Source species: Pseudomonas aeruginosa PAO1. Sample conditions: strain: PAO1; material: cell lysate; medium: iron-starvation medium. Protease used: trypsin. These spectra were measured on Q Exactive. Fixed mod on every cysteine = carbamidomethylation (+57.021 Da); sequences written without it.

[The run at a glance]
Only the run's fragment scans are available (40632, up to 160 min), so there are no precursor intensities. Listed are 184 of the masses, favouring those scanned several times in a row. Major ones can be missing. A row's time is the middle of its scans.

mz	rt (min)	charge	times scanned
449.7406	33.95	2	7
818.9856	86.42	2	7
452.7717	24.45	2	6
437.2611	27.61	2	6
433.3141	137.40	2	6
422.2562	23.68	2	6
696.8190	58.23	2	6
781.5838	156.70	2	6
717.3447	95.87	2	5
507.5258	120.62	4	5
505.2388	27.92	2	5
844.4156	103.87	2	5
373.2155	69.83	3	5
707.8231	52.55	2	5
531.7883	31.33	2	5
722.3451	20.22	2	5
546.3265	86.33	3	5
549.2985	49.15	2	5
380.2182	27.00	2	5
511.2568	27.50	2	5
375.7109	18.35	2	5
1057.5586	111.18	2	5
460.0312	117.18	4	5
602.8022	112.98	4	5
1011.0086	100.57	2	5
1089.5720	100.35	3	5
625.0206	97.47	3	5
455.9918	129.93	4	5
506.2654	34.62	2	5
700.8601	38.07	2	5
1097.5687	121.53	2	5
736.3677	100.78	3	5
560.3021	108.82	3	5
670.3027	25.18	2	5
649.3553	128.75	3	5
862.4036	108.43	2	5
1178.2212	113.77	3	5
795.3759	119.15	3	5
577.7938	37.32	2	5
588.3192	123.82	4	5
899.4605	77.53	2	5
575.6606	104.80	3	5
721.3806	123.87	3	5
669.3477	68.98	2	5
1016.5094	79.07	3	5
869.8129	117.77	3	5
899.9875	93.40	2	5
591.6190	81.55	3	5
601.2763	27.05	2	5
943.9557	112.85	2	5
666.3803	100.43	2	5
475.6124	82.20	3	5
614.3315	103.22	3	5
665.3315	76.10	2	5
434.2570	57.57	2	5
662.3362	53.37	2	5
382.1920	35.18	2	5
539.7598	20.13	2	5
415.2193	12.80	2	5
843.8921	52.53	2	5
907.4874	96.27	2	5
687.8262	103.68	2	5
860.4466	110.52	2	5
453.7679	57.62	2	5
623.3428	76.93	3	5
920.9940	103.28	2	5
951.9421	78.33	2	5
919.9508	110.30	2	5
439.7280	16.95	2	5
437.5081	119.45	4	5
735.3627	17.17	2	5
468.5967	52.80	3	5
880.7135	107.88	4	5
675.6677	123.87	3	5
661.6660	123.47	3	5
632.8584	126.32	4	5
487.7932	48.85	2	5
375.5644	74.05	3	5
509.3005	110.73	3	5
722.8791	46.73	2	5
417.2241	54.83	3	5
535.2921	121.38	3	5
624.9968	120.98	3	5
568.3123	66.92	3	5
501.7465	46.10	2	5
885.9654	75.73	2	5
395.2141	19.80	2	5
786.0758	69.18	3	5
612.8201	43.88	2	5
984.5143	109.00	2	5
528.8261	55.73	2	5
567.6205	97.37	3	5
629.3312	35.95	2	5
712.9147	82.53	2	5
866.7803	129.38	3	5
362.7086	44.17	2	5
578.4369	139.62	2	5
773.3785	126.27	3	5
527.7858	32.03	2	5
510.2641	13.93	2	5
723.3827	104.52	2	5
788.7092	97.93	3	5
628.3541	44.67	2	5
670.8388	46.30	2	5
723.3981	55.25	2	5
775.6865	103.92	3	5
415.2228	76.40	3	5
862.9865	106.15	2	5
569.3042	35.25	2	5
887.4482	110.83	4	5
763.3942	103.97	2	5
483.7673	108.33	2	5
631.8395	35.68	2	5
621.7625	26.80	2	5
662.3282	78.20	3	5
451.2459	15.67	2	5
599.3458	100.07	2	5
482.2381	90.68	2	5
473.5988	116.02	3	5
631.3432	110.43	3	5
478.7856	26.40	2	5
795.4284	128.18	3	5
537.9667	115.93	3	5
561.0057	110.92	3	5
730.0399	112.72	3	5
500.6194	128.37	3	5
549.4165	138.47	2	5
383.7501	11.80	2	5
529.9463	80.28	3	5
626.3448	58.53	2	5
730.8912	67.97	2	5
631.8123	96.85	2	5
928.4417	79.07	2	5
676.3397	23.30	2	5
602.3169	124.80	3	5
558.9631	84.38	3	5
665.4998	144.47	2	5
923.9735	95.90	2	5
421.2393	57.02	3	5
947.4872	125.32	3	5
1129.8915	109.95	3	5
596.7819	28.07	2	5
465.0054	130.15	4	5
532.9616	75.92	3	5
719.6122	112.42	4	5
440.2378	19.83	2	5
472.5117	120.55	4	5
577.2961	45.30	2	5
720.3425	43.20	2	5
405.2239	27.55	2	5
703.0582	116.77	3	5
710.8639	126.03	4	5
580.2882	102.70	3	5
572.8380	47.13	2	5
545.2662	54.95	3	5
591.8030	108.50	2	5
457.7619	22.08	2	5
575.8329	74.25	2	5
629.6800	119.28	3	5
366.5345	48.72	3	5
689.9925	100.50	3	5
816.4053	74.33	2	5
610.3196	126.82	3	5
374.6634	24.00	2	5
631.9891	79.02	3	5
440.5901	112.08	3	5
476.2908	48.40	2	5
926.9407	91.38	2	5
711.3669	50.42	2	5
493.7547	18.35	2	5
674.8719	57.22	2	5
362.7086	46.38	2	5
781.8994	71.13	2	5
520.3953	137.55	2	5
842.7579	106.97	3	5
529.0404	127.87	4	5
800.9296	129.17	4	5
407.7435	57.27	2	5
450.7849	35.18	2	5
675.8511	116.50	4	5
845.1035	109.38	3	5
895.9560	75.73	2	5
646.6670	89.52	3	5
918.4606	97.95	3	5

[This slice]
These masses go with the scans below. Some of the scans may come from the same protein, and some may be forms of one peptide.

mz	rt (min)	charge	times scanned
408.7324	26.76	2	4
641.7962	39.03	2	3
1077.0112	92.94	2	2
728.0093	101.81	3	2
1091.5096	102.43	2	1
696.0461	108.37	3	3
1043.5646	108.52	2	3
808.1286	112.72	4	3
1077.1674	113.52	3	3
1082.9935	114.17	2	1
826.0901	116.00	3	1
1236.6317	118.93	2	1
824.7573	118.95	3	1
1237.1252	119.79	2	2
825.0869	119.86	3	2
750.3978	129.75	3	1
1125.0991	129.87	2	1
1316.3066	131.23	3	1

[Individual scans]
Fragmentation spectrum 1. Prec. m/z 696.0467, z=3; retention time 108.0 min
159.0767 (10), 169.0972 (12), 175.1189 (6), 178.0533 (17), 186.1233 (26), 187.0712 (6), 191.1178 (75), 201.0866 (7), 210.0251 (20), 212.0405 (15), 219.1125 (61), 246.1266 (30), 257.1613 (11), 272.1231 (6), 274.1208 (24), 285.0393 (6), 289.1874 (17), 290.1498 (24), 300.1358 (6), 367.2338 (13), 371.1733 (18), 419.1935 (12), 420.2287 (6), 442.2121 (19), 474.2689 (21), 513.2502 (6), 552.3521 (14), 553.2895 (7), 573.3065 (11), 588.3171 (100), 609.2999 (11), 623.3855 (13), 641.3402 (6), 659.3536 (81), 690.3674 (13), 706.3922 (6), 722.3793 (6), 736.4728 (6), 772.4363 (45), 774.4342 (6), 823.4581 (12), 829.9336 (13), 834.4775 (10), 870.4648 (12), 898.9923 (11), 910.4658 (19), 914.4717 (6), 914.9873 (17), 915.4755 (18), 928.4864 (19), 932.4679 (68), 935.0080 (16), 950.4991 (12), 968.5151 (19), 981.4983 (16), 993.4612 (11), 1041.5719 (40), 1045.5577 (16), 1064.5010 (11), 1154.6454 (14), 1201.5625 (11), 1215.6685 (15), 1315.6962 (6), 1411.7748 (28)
Peptide candidates:
1. AFAEAGKPVGLICIAPAMAAK | 99%
Matched peaks: 169.0972 int AP | 186.1233 int GK | 191.1178 a2 | 201.0866 int AE | 219.1125 b2 | 246.1266 int IC-CO | 257.1613 int AGK | 272.1231 int AEA | 274.1208 int IC | 289.1874 y3 | 290.1498 b3 | 300.1358 int PAM | 367.2338 int PVGL | 371.1733 int APAM | 419.1935 b4 | 420.2287 y4 | 442.2121 int CIAP | 588.3171 y6 | 659.3536 y7 | 690.3674 p-NH3 3+ | 706.3922 y14 2+ | 772.4363 y8 | 834.4775 y17 2+ | 898.9923 y18 2+ | 910.4658 b10-H2O | 928.4864 b10 | 932.4679 y9 | 1041.5719 b11 | 1045.5577 y10 | 1154.6454 b12 | 1215.6685 y12 | 1411.7748 y14

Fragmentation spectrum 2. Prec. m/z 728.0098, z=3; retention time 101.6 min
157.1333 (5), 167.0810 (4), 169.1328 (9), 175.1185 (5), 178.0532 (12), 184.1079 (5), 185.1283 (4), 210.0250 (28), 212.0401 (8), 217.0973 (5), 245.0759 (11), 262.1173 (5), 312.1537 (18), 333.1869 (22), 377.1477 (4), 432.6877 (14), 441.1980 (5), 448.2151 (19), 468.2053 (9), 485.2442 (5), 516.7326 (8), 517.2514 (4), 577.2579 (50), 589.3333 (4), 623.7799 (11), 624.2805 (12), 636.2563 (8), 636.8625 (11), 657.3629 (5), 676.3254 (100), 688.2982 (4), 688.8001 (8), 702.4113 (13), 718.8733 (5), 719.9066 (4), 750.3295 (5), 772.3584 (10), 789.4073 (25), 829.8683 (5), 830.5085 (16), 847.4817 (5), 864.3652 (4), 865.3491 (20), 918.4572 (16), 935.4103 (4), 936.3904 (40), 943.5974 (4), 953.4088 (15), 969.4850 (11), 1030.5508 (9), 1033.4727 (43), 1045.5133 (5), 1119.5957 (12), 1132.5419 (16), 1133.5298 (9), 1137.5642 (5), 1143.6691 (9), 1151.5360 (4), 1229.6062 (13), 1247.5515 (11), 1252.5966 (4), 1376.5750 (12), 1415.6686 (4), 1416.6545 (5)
Peptide candidates:
1. QMGAEHIDAPVDEIVEDSAR | 99%
Matched peaks: 175.1185 y1 | 245.0759 int DE | 312.1537 int PVD | 333.1869 y3 | 432.6877 b8-H2O 2+ | 441.1980 int PVDE | 448.2151 y4 | 468.2053 b9-H2O 2+ | 516.7326 b10-H2O 2+ | 517.2514 y9 2+ | 577.2579 y5 | 623.7799 b12-H2O 2+ | 624.2805 b12-NH3 2+ | 636.2563 b6-H2O | 676.3254 y6 | 688.2982 b13-H2O 2+ | 688.8001 b13-NH3 2+ | 750.3295 b7-NH3 | 789.4073 y7 | 864.3652 b8-H2O | 865.3491 b8-NH3 | 918.4572 y8 | 935.4103 b9-H2O | 936.3904 b9-NH3 | 953.4088 b9 | 1033.4727 y9 | 1132.5419 y10 | 1229.6062 y11 | 1247.5515 b12-NH3 | 1376.5750 b13-NH3 | 1415.6686 y13

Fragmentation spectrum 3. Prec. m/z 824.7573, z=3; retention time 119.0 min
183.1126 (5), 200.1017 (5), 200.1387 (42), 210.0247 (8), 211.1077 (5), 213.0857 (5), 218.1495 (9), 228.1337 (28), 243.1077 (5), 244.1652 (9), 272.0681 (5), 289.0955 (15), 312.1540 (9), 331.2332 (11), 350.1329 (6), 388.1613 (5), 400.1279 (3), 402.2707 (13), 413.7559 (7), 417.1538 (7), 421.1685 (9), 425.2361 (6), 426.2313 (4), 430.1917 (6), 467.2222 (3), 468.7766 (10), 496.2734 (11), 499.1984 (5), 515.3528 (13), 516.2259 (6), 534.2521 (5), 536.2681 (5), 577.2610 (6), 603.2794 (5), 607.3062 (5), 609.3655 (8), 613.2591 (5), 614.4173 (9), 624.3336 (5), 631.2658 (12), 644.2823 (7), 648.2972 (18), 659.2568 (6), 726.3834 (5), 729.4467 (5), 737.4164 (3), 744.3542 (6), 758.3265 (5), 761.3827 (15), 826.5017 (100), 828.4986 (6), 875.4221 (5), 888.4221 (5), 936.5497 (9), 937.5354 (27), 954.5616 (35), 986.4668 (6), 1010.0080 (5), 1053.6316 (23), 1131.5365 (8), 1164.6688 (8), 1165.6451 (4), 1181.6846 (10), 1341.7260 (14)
Peptide candidates:
1. NLSDFAINGAQCQVQPDVLALAK | 99%
Matched peaks: 200.1017 int AQ | 200.1387 a2 | 211.1077 b2-NH3 | 213.0857 int PD | 218.1495 y2 | 228.1337 b2 | 243.1077 int NGA | 289.0955 int QC | 312.1540 int PDV | 331.2332 y3 | 350.1329 int SDF | 388.1613 int CQV | 402.2707 y4 | 413.7559 y8 2+ | 417.1538 int QCQ | 421.1685 int SDFA | 425.2361 int PDVL | 430.1917 b4 | 468.7766 y9-H2O 2+ | 496.2734 int PDVLA | 515.3528 y5 | 516.2259 int QCQV | 577.2610 b5 | 614.4173 y6 | 631.2658 b6-NH3 | 648.2972 b6 | 726.3834 y13-H2O 2+ | 729.4467 y7 | 744.3542 b7-NH3 | 761.3827 b7 | 826.5017 y8 | 875.4221 b8 | 936.5497 y9-H2O | 937.5354 y9-NH3 | 954.5616 y9 | 986.4668 b10-NH3 | 1053.6316 y10 | 1131.5365 b11 | 1164.6688 y11-NH3 | 1181.6846 y11 | 1341.7260 y12

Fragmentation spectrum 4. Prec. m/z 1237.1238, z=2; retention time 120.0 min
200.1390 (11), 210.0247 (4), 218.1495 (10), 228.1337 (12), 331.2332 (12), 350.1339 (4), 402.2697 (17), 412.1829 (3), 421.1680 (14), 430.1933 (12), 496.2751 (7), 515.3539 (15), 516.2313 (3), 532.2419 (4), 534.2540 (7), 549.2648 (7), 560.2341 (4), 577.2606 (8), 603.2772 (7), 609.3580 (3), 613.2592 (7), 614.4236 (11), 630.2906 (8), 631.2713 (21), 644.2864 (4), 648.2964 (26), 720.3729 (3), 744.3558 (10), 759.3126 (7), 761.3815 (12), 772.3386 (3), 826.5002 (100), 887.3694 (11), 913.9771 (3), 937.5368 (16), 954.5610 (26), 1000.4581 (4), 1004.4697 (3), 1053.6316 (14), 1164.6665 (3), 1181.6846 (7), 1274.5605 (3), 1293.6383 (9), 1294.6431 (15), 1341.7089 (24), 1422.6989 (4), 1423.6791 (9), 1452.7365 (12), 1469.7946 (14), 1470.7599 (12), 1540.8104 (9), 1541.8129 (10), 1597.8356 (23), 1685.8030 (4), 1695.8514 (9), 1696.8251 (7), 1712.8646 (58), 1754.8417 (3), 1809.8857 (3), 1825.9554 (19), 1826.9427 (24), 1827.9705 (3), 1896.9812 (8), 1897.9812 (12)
Relative to scan 3, the neutral mass is about 0.98 Da heavier. Recurring here: scan 3's y4, y5, y6, y8, y9, y10, y11 and y12.
Peptide candidates:
1. NLSDFAIN(+0.98)GAQCQVQPDVLALAK | 99%
Matched peaks: 200.1390 a2 | 218.1495 y2 | 228.1337 b2 | 331.2332 y3 | 350.1339 int SDF | 402.2697 y4 | 412.1829 b4-H2O | 421.1680 int SDFA | 430.1933 b4 | 496.2751 int PDVLA | 515.3539 y5 | 549.2648 a5 | 560.2341 b5-NH3 | 577.2606 b5 | 609.3580 int PDVLAL | 614.4236 y6 | 630.2906 b6-H2O | 631.2713 b6-NH3 | 648.2964 b6 | 744.3558 b7-NH3 | 761.3815 b7 | 826.5002 y8 | 937.5368 y9-NH3 | 954.5610 y9 | 1004.4697 b10 | 1053.6316 y10 | 1164.6665 y11-NH3 | 1181.6846 y11 | 1341.7089 y12 | 1452.7365 y13-NH3 | 1540.8104 y14 | 1541.8129 y14 13C | 1597.8356 y15 | 1695.8514 y16-NH3 | 1712.8646 y16 | 1825.9554 y17 | 1896.9812 y18 | 1897.9812 y18 13C

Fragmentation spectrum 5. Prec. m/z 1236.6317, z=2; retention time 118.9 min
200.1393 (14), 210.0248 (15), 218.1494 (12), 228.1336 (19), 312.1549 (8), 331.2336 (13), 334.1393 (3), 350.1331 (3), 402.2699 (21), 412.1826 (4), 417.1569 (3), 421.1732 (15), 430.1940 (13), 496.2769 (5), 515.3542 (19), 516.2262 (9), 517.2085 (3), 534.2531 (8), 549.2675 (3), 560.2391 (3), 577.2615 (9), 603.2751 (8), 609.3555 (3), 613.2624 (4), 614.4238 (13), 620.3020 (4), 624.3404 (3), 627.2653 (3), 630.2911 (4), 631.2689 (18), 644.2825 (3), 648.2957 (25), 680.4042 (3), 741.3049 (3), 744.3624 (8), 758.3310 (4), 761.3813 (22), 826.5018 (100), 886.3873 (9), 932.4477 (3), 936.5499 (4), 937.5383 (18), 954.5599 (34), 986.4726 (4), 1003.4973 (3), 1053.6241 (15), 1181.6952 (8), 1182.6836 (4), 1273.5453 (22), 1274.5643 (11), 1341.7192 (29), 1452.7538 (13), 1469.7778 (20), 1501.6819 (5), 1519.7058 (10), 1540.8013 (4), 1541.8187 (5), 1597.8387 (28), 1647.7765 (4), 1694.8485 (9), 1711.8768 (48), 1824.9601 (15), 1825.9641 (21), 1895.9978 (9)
The same neutral mass as scan 3, at another charge and at about the same time. Recurring here: that scan's y4, y5, y6, y8, y9, y10, y11 and y12.
Peptide candidates:
1. NLSDFAINGAQCQVQPDVLALAK | 99%
Matched peaks: 200.1393 a2 | 218.1494 y2 | 228.1336 b2 | 312.1549 int PDV | 331.2336 y3 | 334.1393 int DFA | 350.1331 int SDF | 402.2699 y4 | 412.1826 b4-H2O | 417.1569 int QCQ | 421.1732 int SDFA | 430.1940 b4 | 496.2769 int PDVLA | 515.3542 y5 | 516.2262 int QCQV | 549.2675 a5 | 560.2391 b5-NH3 | 577.2615 b5 | 609.3555 int PDVLAL | 614.4238 y6 | 620.3020 a6 | 630.2911 b6-H2O | 631.2689 b6-NH3 | 648.2957 b6 | 744.3624 b7-NH3 | 761.3813 b7 | 826.5018 y8 | 932.4477 b9 | 936.5499 y9-H2O | 937.5383 y9-NH3 | 954.5599 y9 | 1053.6241 y10 | 1181.6952 y11 | 1341.7192 y12 | 1452.7538 y13-NH3 | 1469.7778 y13 | 1501.6819 b14-NH3 | 1540.8013 y14 | 1597.8387 y15 | 1694.8485 y16-NH3 | 1711.8768 y16 | 1824.9601 y17 | 1825.9641 y17 13C | 1895.9978 y18

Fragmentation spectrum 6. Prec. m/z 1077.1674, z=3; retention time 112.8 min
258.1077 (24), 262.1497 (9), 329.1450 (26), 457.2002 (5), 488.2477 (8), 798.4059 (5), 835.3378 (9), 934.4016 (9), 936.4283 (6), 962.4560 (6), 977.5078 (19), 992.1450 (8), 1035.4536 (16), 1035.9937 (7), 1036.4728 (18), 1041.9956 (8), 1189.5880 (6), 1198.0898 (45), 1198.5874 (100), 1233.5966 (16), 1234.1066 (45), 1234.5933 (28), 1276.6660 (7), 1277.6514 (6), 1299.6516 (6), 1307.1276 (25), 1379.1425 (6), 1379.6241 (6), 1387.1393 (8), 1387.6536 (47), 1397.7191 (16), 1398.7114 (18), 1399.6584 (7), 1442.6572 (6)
Peptide candidates:
1. GAEAQCFAPNIAQHHVVNHLTGEEMPESR | 90%
Matched peaks: 258.1077 b3 | 262.1497 y2 | 329.1450 b4 | 457.2002 b5 | 488.2477 y4 | 835.3378 b8 | 934.4016 y8 | 936.4283 y16 2+ | 1035.4536 y9 | 1035.9937 y18 2+ | 1189.5880 y21-NH3 2+ | 1198.0898 y21 2+ | 1198.5874 y21 2+ 13C | 1233.5966 y22 2+ | 1234.1066 y22 2+ 13C | 1307.1276 y23 2+ | 1387.1393 y24 2+ | 1442.6572 y25-NH3 2+

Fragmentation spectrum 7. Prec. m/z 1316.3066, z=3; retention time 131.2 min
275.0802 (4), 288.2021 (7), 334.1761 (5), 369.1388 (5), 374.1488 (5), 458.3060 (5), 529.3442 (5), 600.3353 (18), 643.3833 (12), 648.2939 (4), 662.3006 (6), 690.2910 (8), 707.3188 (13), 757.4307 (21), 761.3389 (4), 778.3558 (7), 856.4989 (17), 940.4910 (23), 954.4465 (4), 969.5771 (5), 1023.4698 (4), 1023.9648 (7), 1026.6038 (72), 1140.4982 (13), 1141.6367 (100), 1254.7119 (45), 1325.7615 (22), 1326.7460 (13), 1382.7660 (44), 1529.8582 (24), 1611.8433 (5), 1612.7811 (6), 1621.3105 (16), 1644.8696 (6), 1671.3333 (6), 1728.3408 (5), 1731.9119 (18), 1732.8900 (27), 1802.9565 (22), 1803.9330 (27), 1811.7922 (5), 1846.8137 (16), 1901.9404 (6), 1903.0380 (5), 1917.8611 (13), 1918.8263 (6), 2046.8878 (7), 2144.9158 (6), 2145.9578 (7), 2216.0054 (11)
Peptide candidates:
1. AYVCNVADEEQVTHMVAQVASDFGAIN(+0.98)GLVNNAGILR | 99%
Matched peaks: 275.0802 int CN | 288.2021 y2 | 334.1761 b3 | 374.1488 int VCN | 458.3060 y4 | 529.3442 y5 | 643.3833 y6 | 690.2910 b6-NH3 | 707.3188 b6 | 757.4307 y7 | 761.3389 b7-NH3 | 778.3558 b7 | 856.4989 y8 | 969.5771 y9 | 1023.4698 b18 2+ | 1023.9648 b18 2+ 13C | 1026.6038 y10 | 1141.6367 y11 | 1254.7119 y12 | 1325.7615 y13 | 1382.7660 y14 | 1529.8582 y15 | 1644.8696 y16 | 1731.9119 y17 | 1802.9565 y18 | 1846.8137 b16 | 1917.8611 b17 | 2216.0054 b20

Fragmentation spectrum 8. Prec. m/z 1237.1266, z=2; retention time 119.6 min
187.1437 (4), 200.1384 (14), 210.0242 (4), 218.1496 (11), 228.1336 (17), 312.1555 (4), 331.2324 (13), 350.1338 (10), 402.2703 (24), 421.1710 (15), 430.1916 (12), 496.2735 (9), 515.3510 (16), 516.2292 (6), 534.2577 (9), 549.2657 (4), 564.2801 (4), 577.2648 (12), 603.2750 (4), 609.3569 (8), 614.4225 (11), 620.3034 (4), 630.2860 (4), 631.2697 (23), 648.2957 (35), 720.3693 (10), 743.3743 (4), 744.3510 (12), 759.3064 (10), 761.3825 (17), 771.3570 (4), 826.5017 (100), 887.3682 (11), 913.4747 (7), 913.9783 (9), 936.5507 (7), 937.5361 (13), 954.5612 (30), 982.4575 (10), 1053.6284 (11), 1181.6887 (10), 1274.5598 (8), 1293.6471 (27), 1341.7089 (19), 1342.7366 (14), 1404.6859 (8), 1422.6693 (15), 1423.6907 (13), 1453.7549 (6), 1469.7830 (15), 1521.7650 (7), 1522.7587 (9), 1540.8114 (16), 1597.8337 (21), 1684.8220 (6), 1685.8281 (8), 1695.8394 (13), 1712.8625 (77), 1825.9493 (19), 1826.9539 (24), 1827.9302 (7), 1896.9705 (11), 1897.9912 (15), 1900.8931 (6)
Same precursor as scan 4 and at about the same time. Shared peaks include scan 4's y10, y11, y12, y14, y15, y16, y17 and y18.
Peptide candidates:
1. NLSDFAIN(+0.98)GAQCQVQPDVLALAK | 99%
Matched peaks: 200.1384 a2 | 218.1496 y2 | 228.1336 b2 | 312.1555 int PDV | 331.2324 y3 | 350.1338 int SDF | 402.2703 y4 | 421.1710 int SDFA | 430.1916 b4 | 496.2735 int PDVLA | 515.3510 y5 | 549.2657 a5 | 577.2648 b5 | 609.3569 int PDVLAL | 614.4225 y6 | 620.3034 a6 | 630.2860 b6-H2O | 631.2697 b6-NH3 | 648.2957 b6 | 743.3743 b7-H2O | 744.3510 b7-NH3 | 761.3825 b7 | 826.5017 y8 | 913.4747 y17 2+ | 913.9783 y17 2+ 13C | 936.5507 y9-H2O | 937.5361 y9-NH3 | 954.5612 y9 | 1053.6284 y10 | 1181.6887 y11 | 1341.7089 y12 | 1469.7830 y13 | 1540.8114 y14 | 1597.8337 y15 | 1695.8394 y16-NH3 | 1712.8625 y16 | 1825.9493 y17 | 1826.9539 y17 13C | 1896.9705 y18

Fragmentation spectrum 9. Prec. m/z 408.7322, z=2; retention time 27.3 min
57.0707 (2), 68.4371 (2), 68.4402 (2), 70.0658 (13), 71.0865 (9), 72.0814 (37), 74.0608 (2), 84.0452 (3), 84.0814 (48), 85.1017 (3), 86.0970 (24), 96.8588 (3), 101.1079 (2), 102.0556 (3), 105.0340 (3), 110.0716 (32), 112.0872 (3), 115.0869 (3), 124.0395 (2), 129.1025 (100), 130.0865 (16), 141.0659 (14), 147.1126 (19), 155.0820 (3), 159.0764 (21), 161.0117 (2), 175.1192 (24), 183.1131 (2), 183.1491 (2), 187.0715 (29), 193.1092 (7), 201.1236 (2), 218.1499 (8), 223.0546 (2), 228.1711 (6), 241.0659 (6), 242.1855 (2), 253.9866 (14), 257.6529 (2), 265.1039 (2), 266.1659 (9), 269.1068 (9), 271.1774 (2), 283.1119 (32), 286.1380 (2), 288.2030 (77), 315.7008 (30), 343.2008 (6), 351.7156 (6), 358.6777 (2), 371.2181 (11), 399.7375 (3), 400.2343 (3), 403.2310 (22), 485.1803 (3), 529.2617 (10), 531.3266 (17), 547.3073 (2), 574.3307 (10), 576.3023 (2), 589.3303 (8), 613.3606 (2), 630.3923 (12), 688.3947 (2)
Peptide candidates:
1. GEVKDLR | 99%
Matched peaks: 72.0814 V immonium | 84.0452 E-H2O immonium | 84.0814 K-NH3 immonium | 86.0970 L/I immonium | 101.1079 K immonium | 102.0556 E immonium | 112.0872 R-NH3 immonium | 159.0764 a2 | 175.1192 y1 | 187.0715 b2 | 228.1711 int VK | 257.6529 y4-NH3 2+ | 266.1659 y4 2+ | 271.1774 y2-NH3 | 286.1380 b3 | 288.2030 y2 | 315.7008 y5 2+ | 343.2008 int VKD | 371.2181 y6-H2O 2+ | 403.2310 y3 | 529.2617 b5 | 531.3266 y4 | 630.3923 y5

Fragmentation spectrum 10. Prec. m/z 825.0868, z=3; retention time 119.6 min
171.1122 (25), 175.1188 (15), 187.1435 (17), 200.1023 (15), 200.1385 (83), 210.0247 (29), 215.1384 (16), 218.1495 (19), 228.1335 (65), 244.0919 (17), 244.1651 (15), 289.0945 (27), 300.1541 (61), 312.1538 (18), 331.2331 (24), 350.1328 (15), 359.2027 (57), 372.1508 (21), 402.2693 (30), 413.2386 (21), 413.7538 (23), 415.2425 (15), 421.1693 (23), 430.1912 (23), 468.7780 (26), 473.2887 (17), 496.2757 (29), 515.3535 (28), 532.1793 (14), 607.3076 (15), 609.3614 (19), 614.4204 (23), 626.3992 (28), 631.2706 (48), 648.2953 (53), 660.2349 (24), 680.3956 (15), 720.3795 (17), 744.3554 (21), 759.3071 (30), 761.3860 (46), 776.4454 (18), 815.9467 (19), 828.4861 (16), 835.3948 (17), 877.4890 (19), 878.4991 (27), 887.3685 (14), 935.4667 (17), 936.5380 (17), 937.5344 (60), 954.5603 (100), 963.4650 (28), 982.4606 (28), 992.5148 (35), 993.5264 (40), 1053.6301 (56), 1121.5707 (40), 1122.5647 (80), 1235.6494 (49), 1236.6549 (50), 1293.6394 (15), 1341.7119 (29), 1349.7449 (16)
Same neutral mass as scan 8, in a different charge state and at about the same time. The peaks in common include that scan's y2, y3, y4, y5, y6, y9, y10 and y12.
Peptide candidates:
1. NLSDFAIN(+0.98)GAQCQVQPDVLALAK | 80%
2. NLSDFAINGAQCQVQPDVLALAK with an M+1 precursor | 10%
Matched peaks (top candidate): 200.1023 int AQ | 200.1385 a2 | 218.1495 y2 | 228.1335 b2 | 244.0919 int N(+0.98)GA | 289.0945 int QC | 300.1541 int AIN(+0.98) | 312.1538 int PDV | 331.2331 y3 | 350.1328 int SDF | 372.1508 int N(+0.98)GAQ | 402.2693 y4 | 413.7538 y8 2+ | 421.1693 int SDFA | 430.1912 b4 | 468.7780 y9-H2O 2+ | 496.2757 int PDVLA | 515.3535 y5 | 609.3614 int PDVLAL | 614.4204 y6 | 631.2706 b6-NH3 | 648.2953 b6 | 744.3554 b7-NH3 | 761.3860 b7 | 937.5344 y9-NH3 | 954.5603 y9 | 1053.6301 y10 | 1341.7119 y12

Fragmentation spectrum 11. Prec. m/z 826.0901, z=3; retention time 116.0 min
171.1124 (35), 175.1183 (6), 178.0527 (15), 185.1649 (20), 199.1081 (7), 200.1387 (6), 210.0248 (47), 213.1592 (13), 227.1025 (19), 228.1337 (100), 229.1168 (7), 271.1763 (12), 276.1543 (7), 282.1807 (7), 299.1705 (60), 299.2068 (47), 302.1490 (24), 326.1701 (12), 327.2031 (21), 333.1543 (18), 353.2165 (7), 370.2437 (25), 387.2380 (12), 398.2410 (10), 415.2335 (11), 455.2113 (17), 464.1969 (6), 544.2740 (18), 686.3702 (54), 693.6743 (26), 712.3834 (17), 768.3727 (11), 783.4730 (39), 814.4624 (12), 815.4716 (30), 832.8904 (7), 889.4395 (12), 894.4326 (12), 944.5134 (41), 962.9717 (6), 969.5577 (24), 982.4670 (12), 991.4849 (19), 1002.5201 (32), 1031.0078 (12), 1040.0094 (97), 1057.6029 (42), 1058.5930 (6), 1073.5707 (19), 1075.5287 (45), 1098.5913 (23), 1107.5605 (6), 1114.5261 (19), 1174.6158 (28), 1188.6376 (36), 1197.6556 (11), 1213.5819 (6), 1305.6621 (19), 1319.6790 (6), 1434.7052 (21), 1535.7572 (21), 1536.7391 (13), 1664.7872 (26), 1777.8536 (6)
Peptide candidates:
1. VAGVAPGFIETEMTAGMKPEALEK | 99%
Matched peaks: 171.1124 b2 | 199.1081 int PE-CO | 200.1387 a3 | 227.1025 int PE | 228.1337 b3 | 276.1543 y2 | 299.1705 int AGVA | 299.2068 a4 | 302.1490 int PGF | 327.2031 b4 | 370.2437 a5 | 398.2410 b5 | 415.2335 int PGFI | 544.2740 int PGFIE | 686.3702 y6 | 768.3727 y14 2+ | 814.4624 y7 | 832.8904 y15 2+ | 889.4395 y16 2+ | 962.9717 y17 2+ | 982.4670 y18-H2O 2+ | 991.4849 y18 2+ | 1002.5201 y9 | 1031.0078 y19-H2O 2+ | 1040.0094 y19 2+ | 1073.5707 y10 | 1075.5287 y20 2+ | 1174.6158 y11 | 1305.6621 y12 | 1434.7052 y13 | 1535.7572 y14 | 1664.7872 y15 | 1777.8536 y16

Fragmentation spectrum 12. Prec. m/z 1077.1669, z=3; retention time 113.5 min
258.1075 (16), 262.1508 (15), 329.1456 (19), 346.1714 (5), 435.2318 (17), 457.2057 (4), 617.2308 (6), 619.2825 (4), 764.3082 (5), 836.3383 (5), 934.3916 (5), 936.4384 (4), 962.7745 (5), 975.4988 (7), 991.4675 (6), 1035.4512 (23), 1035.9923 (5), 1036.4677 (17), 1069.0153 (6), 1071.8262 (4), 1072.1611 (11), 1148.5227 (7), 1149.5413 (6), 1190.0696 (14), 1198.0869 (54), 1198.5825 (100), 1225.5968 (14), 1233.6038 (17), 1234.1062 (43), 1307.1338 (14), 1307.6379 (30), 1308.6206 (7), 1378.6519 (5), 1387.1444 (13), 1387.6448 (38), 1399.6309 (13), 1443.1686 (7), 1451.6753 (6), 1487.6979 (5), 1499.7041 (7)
The same precursor as scan 6. Shared peaks include scan 6's y8, y9, y16 2+, y18 2+, y21 2+, y22 2+, y23 2+ and y24 2+.
Peptide candidates:
1. GAEAQCFAPNIAQHHVVNHLTGEEMPESR | 99%
Matched peaks: 258.1075 b3 | 262.1508 y2 | 329.1456 b4 | 457.2057 b5 | 617.2308 b6 | 619.2825 y5 | 764.3082 b7 | 934.3916 y8 | 936.4384 y16 2+ | 991.4675 y17-H2O 2+ | 1035.4512 y9 | 1035.9923 y18 2+ | 1148.5227 y10 | 1149.5413 y20 2+ | 1198.0869 y21 2+ | 1198.5825 y21 2+ 13C | 1233.6038 y22 2+ | 1234.1062 y22 2+ 13C | 1307.1338 y23 2+ | 1307.6379 y23 2+ 13C | 1378.6519 y24-NH3 2+ | 1387.1444 y24 2+ | 1387.6448 y24 2+ 13C | 1399.6309 y12

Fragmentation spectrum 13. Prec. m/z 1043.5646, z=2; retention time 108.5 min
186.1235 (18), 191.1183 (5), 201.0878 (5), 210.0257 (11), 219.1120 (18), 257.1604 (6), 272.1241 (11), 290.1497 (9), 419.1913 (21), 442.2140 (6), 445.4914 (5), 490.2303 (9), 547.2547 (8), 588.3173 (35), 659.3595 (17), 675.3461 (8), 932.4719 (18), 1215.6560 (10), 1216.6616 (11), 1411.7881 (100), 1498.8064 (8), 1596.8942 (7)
The same neutral mass as scan 1, in a different charge state. Shared peaks include scan 1's b2, b3, b4, y6, y7, y9, y12 and y14.
Peptide candidates:
1. AFAEAGKPVGLICIAPAMAAK | 99%
Matched peaks: 186.1235 int GK | 191.1183 a2 | 201.0878 int AE | 219.1120 b2 | 257.1604 int AGK | 272.1241 int AEA | 290.1497 b3 | 419.1913 b4 | 442.2140 int CIAP | 490.2303 b5 | 547.2547 b6 | 588.3173 y6 | 659.3595 y7 | 675.3461 b7 | 932.4719 y9 | 1215.6560 y12 | 1216.6616 y12 13C | 1411.7881 y14 | 1498.8064 b15 | 1596.8942 y16

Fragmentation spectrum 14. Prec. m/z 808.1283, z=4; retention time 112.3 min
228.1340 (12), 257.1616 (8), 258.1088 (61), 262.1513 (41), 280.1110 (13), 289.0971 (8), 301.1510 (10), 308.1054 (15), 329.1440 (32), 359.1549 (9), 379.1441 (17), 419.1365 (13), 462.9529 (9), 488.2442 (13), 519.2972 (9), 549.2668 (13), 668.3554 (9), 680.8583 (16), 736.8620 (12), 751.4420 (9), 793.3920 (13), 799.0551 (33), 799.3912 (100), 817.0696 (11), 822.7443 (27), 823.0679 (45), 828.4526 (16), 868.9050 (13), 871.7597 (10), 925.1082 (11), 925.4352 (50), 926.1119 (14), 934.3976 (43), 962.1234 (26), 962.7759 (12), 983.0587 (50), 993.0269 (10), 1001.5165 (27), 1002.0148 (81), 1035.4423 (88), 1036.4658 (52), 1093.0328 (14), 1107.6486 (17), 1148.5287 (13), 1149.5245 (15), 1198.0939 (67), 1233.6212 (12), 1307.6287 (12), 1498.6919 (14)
The same neutral mass as scan 6, in a different charge state. Shared peaks include that scan's b3, b4, y2, y4, y8, y9, y21 2+ and y22 2+.
Peptide candidates:
1. GAEAQCFAPNIAQHHVVNHLTGEEMPESR | 90%
Matched peaks: 228.1340 int NI | 258.1088 b3 | 262.1513 y2 | 280.1110 int CF-CO | 289.0971 int QC | 301.1510 a4 | 308.1054 int CF | 329.1440 b4 | 379.1441 int CFA | 488.2442 y4 | 799.0551 y21 3+ | 799.3912 y14 2+ | 822.7443 y22 3+ | 871.7597 y23 3+ | 925.1082 y24 3+ | 934.3976 y8 | 1035.4423 y9 | 1148.5287 y10 | 1149.5245 y10 13C | 1198.0939 y21 2+ | 1233.6212 y22 2+ | 1498.6919 y13

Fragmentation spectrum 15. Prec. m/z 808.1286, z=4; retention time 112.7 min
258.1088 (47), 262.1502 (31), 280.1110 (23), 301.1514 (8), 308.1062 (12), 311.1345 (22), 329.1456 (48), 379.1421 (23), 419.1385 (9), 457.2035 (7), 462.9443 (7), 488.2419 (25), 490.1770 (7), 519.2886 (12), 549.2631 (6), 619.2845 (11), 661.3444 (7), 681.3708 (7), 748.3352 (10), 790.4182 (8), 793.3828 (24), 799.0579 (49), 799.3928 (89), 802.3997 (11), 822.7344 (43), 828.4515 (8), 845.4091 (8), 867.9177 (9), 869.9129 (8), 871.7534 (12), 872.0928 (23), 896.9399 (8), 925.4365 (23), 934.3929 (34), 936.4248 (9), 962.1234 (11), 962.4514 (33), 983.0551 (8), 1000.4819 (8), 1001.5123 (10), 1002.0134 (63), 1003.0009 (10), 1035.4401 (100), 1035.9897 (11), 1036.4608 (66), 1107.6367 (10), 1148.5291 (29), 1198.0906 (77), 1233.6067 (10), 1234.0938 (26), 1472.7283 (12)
The same precursor as scan 14 and at about the same time. The peaks in common include that scan's y9, y10, y14 2+, y21 2+, y21 3+, y22 2+, y22 3+ and y23 3+.
Peptide candidates:
1. GAEAQCFAPNIAQHHVVNHLTGEEMPESR | 99%
Matched peaks: 258.1088 b3 | 262.1502 y2 | 280.1110 int CF-CO | 301.1514 a4 | 308.1062 int CF | 311.1345 b4-H2O | 329.1456 b4 | 379.1421 int CFA | 457.2035 b5 | 488.2419 y4 | 619.2845 y5 | 661.3444 int PNIAQH | 748.3352 y6 | 799.0579 y21 3+ | 799.3928 y14 2+ | 822.7344 y22 3+ | 867.9177 y15 2+ | 871.7534 y23 3+ | 872.0928 y23 3+ 13C | 934.3929 y8 | 1000.4819 y17 2+ | 1035.4401 y9 | 1035.9897 y18 2+ | 1148.5291 y10 | 1198.0906 y21 2+ | 1233.6067 y22 2+

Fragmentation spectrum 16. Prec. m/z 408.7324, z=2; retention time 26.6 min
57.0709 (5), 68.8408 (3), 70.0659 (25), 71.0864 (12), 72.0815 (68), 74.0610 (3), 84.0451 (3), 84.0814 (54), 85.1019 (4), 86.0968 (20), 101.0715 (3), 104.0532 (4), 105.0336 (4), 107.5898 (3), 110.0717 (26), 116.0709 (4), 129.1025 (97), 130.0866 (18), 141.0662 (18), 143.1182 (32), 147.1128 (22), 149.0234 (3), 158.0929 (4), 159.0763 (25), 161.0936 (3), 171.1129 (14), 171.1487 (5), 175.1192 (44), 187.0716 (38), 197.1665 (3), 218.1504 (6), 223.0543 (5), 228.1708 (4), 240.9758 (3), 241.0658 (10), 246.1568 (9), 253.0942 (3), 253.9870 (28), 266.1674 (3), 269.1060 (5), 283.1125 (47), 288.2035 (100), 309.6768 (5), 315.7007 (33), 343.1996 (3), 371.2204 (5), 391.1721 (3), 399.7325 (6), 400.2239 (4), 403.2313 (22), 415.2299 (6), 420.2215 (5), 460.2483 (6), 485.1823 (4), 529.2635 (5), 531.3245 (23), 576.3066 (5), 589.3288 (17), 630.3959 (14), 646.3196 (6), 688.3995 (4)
The same precursor as scan 9. The peaks in common include scan 9's b5, y1, y2, y3, y4, y4 2+, y5 and y5 2+.
Peptide candidates:
1. GEVKDLR | 98%
Matched peaks: 72.0815 V immonium | 84.0451 E-H2O immonium | 84.0814 K-NH3 immonium | 86.0968 L/I immonium | 158.0929 y1-NH3 | 159.0763 a2 | 175.1192 y1 | 187.0716 b2 | 228.1708 int VK | 266.1674 y4 2+ | 288.2035 y2 | 315.7007 y5 2+ | 343.1996 int VKD | 371.2204 y6-H2O 2+ | 399.7325 p-H2O 2+ | 400.2239 p-NH3 2+ | 403.2313 y3 | 529.2635 b5 | 531.3245 y4 | 630.3959 y5

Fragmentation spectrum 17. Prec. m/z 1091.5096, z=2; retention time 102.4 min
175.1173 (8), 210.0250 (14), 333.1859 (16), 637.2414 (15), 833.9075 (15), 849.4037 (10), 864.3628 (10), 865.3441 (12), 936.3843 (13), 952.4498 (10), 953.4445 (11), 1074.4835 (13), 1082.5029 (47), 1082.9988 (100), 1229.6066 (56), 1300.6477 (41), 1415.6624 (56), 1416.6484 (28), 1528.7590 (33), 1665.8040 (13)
The same neutral mass as scan 2, at another charge. The peaks in common include that scan's y1, y3, y11 and y13.
Peptide candidates:
1. QMGAEHIDAPVDEIVEDSAR | 90%
Matched peaks: 175.1173 y1 | 333.1859 y3 | 637.2414 b6-NH3 | 864.3628 b8-H2O | 865.3441 b8-NH3 | 936.3843 b9-NH3 | 953.4445 y18-NH3 2+ | 1082.5029 p-H2O 2+ | 1082.9988 p-NH3 2+ | 1229.6066 y11 | 1300.6477 y12 | 1415.6624 y13 | 1528.7590 y14 | 1665.8040 y15

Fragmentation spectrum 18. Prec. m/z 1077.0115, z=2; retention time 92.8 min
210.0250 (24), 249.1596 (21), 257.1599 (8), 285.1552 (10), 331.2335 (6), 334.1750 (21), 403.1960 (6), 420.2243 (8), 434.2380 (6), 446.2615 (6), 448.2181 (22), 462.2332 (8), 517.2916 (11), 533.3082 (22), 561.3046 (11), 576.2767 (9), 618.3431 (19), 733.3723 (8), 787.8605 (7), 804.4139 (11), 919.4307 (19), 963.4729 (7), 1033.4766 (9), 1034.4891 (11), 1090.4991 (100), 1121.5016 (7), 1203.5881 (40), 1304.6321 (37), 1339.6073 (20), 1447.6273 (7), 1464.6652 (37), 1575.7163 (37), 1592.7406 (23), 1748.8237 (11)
Peptide candidates:
1. IYGAGVQCTIGNDADTADALK | 99%
Matched peaks: 249.1596 a2 | 285.1552 int GVQ | 331.2335 y3 | 334.1750 b3 | 434.2380 a5 | 446.2615 y4 | 462.2332 b5 | 517.2916 y5 | 533.3082 a6 | 561.3046 b6 | 618.3431 y6 | 733.3723 y7 | 787.8605 y15-H2O 2+ | 804.4139 y8 | 919.4307 y9 | 1033.4766 y10 | 1034.4891 y10 13C | 1090.4991 y11 | 1203.5881 y12 | 1304.6321 y13 | 1447.6273 y14-NH3 | 1464.6652 y14 | 1575.7163 y15-NH3 | 1592.7406 y15 | 1748.8237 y17

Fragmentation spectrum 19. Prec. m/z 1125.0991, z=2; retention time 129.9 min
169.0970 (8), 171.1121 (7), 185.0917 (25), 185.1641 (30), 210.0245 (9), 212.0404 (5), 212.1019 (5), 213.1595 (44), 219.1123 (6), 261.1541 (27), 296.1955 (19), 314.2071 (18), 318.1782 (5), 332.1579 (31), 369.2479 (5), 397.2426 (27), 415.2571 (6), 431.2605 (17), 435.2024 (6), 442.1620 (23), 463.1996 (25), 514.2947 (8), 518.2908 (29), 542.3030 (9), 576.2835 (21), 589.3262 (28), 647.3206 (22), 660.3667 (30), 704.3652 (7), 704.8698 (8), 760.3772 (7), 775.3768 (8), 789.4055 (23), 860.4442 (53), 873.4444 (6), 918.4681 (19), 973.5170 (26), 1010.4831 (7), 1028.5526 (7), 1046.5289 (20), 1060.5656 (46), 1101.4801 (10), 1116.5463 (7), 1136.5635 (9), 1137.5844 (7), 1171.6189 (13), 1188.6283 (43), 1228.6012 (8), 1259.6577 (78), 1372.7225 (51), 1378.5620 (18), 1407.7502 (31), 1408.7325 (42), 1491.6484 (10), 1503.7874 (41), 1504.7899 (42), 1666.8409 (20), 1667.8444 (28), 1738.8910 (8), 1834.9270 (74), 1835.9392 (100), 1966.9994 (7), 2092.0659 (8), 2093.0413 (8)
Peptide candidates:
1. LVTTPAYMLAQSIAEAASGINK | 99%
Matched peaks: 169.0970 int PA | 171.1121 int GI | 185.1641 a2 | 213.1595 b2 | 261.1541 y2 | 296.1955 b3-H2O | 314.2071 b3 | 332.1579 int PAY | 397.2426 b4-H2O | 415.2571 b4 | 431.2605 y4 | 463.1996 int PAYM | 518.2908 y5 | 576.2835 int PAYML | 589.3262 y6 | 647.3206 int PAYMLA | 660.3667 y7 | 789.4055 y8 | 860.4442 y9 | 973.5170 y10 | 1060.5656 y11 | 1171.6189 b11-H2O | 1188.6283 y12 | 1259.6577 y13 | 1372.7225 y14 | 1503.7874 y15 | 1504.7899 y15 13C | 1666.8409 y16 | 1667.8444 y16 13C | 1834.9270 y18 | 1835.9392 y18 13C

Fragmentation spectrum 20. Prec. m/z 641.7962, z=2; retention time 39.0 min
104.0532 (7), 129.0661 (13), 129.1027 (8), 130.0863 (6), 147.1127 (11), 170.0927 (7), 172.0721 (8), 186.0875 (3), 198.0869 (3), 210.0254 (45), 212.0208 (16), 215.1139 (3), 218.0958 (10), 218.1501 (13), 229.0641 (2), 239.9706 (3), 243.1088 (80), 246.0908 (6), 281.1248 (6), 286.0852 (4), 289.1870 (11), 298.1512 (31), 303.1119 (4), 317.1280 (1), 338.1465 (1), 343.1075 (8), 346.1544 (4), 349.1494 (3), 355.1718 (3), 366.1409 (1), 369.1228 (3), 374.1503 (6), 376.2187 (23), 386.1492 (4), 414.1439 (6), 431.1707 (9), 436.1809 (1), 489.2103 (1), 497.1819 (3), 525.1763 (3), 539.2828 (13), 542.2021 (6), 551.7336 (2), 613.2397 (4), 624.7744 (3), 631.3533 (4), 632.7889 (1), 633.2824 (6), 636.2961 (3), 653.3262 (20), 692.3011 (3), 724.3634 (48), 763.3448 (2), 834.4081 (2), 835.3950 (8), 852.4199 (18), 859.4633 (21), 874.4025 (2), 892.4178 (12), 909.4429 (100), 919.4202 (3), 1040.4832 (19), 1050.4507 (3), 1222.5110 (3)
Peptide candidates:
1. AGNMGQANYSAAK | 99%
Matched peaks: 104.0532 M immonium | 129.0661 b2 | 129.1027 y1-H2O | 130.0863 y1-NH3 | 147.1127 y1 | 172.0721 int GN | 186.0875 int GQ | 215.1139 a3 | 218.0958 int NM-CO | 218.1501 y2 | 243.1088 b3 | 246.0908 int NM | 289.1870 y3 | 303.1119 int GNM | 317.1280 int MGQ | 346.1544 a4 | 349.1494 int ANY | 374.1503 b4 | 376.2187 y4 | 414.1439 b5-NH3 | 431.1707 b5 | 436.1809 int ANYS | 539.2828 y5 | 542.2021 b6-NH3 | 613.2397 b7-NH3 | 632.7889 p-H2O 2+ | 633.2824 p-NH3 2+ | 636.2961 y6-NH3 | 653.3262 y6 | 724.3634 y7 | 834.4081 y8-H2O | 835.3950 y8-NH3 | 852.4199 y8 | 892.4178 y9-NH3 | 909.4429 y9 | 1040.4832 y10

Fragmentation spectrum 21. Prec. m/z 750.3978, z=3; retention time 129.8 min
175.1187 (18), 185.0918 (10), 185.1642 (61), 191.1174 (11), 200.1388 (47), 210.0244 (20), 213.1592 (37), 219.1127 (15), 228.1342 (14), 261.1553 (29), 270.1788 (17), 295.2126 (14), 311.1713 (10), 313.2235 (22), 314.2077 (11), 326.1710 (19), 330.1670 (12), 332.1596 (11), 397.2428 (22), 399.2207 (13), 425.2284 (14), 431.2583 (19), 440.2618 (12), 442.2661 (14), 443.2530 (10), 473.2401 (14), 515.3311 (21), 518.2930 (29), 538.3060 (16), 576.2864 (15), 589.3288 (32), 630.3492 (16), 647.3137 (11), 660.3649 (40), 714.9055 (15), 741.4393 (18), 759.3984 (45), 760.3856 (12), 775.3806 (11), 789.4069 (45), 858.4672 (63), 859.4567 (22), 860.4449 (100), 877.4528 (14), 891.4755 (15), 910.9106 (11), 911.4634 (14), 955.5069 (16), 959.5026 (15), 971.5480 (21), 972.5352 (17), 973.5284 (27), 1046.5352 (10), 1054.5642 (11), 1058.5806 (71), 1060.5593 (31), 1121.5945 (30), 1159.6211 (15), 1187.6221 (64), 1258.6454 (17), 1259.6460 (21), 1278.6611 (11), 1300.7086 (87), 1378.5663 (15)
The same neutral mass as scan 19, in a different charge state and at about the same time. The peaks in common include scan 19's y5, y6, y7, y8, y9, y10, y11 and y13.
Peptide candidates:
1. LVTTPAYMLAQSIAEAASGINK | 99%
Matched peaks: 185.1642 a2 | 213.1592 b2 | 261.1553 y2 | 314.2077 b3 | 332.1596 int PAY | 397.2428 b4-H2O | 399.2207 int VTTP | 431.2583 y4 | 518.2930 y5 | 576.2864 int PAYML | 589.3288 y6 | 660.3649 y7 | 789.4069 y8 | 860.4449 y9 | 877.4528 b8 | 973.5284 y10 | 1060.5593 y11 | 1258.6454 b12-H2O | 1259.6460 y13
Probable co-eluting peptide: AKLESLVEDLVQR (2+), giving 175.1187 y1 | 200.1388 b2 | 313.2235 b3 | 442.2661 b4 | 515.3311 y4 | 759.3984 y6 | 858.4672 y7 | 971.5480 y8 | 1058.5806 y9 | 1187.6221 y10 | 1300.7086 y11

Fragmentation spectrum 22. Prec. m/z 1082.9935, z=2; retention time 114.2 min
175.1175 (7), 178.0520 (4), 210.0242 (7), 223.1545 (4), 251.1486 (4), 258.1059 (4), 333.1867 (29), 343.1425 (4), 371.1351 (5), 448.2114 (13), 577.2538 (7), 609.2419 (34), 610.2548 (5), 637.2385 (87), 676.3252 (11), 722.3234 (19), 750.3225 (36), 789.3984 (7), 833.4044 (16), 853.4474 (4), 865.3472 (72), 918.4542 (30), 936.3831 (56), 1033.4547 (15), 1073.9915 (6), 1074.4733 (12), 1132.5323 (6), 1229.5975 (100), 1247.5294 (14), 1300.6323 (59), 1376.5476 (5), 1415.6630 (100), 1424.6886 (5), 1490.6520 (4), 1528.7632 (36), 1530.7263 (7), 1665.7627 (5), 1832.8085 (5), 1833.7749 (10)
Relative to scan 17, the neutral mass is about 17.03 Da lighter. The peaks in common include scan 17's y1, y3, y11, y12, y13 and y14.
Peptide candidates:
1. (-17.03)-QMGAEHIDAPVDEIVEDSAR | 99%
Matched peaks: 175.1175 y1 | 223.1545 int HI-CO | 251.1486 int HI | 258.1059 int GAE | 333.1867 y3 | 343.1425 a4 | 371.1351 b4 | 448.2114 y4 | 577.2538 y5 | 609.2419 a6 | 637.2385 b6 | 676.3252 y6 | 722.3234 a7 | 750.3225 b7 | 789.3984 y7 | 833.4044 y15 2+ | 865.3472 b8 | 918.4542 y8 | 936.3831 b9 | 1033.4547 b10 | 1073.9915 p-H2O 2+ | 1074.4733 p-NH3 2+ | 1132.5323 y10 | 1229.5975 y11 | 1247.5294 b12 | 1300.6323 y12 | 1415.6630 y13 | 1528.7632 y14 | 1832.8085 b17

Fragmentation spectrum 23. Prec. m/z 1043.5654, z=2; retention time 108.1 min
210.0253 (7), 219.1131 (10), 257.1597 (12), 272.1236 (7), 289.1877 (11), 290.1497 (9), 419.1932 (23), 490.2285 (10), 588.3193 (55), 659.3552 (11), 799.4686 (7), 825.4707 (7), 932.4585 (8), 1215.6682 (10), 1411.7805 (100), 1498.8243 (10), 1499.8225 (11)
The same precursor as scan 13 and at about the same time. The peaks in common include that scan's b4, b5, b15, y6, y7, y9, y12 and y14.
Peptide candidates:
1. AFAEAGKPVGLICIAPAMAAK | 99%
Matched peaks: 219.1131 b2 | 257.1597 int AGK | 272.1236 int AEA | 289.1877 y3 | 290.1497 b3 | 419.1932 b4 | 490.2285 b5 | 588.3193 y6 | 659.3552 y7 | 932.4585 y9 | 1215.6682 y12 | 1411.7805 y14 | 1498.8243 b15 | 1499.8225 b15 13C

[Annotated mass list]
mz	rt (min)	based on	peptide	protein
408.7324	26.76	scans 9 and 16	GEVKDLR	Glyoxalase (Q9HTU9)
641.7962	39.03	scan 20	AGNMGQANYSAAK	fabG
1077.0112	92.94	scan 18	IYGAGVQCTIGNDADTADALK	Glyoxalase (Q9HTU9)
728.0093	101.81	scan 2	QMGAEHIDAPVDEIVEDSAR	Glyoxalase (Q9HTU9)
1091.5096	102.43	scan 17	QMGAEHIDAPVDEIVEDSAR	Glyoxalase (Q9HTU9)
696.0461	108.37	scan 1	AFAEAGKPVGLICIAPAMAAK	Glyoxalase (Q9HTU9)
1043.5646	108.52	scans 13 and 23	AFAEAGKPVGLICIAPAMAAK	Glyoxalase (Q9HTU9)
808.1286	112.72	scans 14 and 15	GAEAQCFAPNIAQHHVVNHLTGEEMPESR	Glyoxalase (Q9HTU9)
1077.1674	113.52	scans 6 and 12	GAEAQCFAPNIAQHHVVNHLTGEEMPESR	Glyoxalase (Q9HTU9)
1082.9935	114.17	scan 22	(-17.03)-QMGAEHIDAPVDEIVEDSAR	Glyoxalase (Q9HTU9)
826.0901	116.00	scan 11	VAGVAPGFIETEMTAGMKPEALEK	fabG
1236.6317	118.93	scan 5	NLSDFAINGAQCQVQPDVLALAK	Glyoxalase (Q9HTU9)
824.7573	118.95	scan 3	NLSDFAINGAQCQVQPDVLALAK	Glyoxalase (Q9HTU9)
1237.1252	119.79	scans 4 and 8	NLSDFAIN(+0.98)GAQCQVQPDVLALAK	Glyoxalase (Q9HTU9)
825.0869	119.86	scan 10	NLSDFAIN(+0.98)GAQCQVQPDVLALAK (uncertain)	Glyoxalase (Q9HTU9)
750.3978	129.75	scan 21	LVTTPAYMLAQSIAEAASGINK	Glyoxalase (Q9HTU9)
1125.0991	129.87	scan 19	LVTTPAYMLAQSIAEAASGINK	Glyoxalase (Q9HTU9)
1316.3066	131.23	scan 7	AYVCNVADEEQVTHMVAQVASDFGAIN(+0.98)GLVNNAGILR	fabG

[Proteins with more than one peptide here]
- Scans 1, 2, 3, 4, 5, 6, 8, 9, 10, 12, 13, 14, 15, 16, 17, 18, 19, 21, 22 and 23: 7 peptides of Glyoxalase (PA5245, Q9HTU9). These scans cover residues 34-62, 74-80, 101-185 and 187-208 of its 222 residues.
- Scans 7, 11 and 20: 3 peptides of 2,3-dihydroxy-2,3-dihydro-p-cumate dehydrogenase (fabG, A0A069Q7C3). These scans cover residues 58-94, 154-166 and 187-210 of its 252 residues.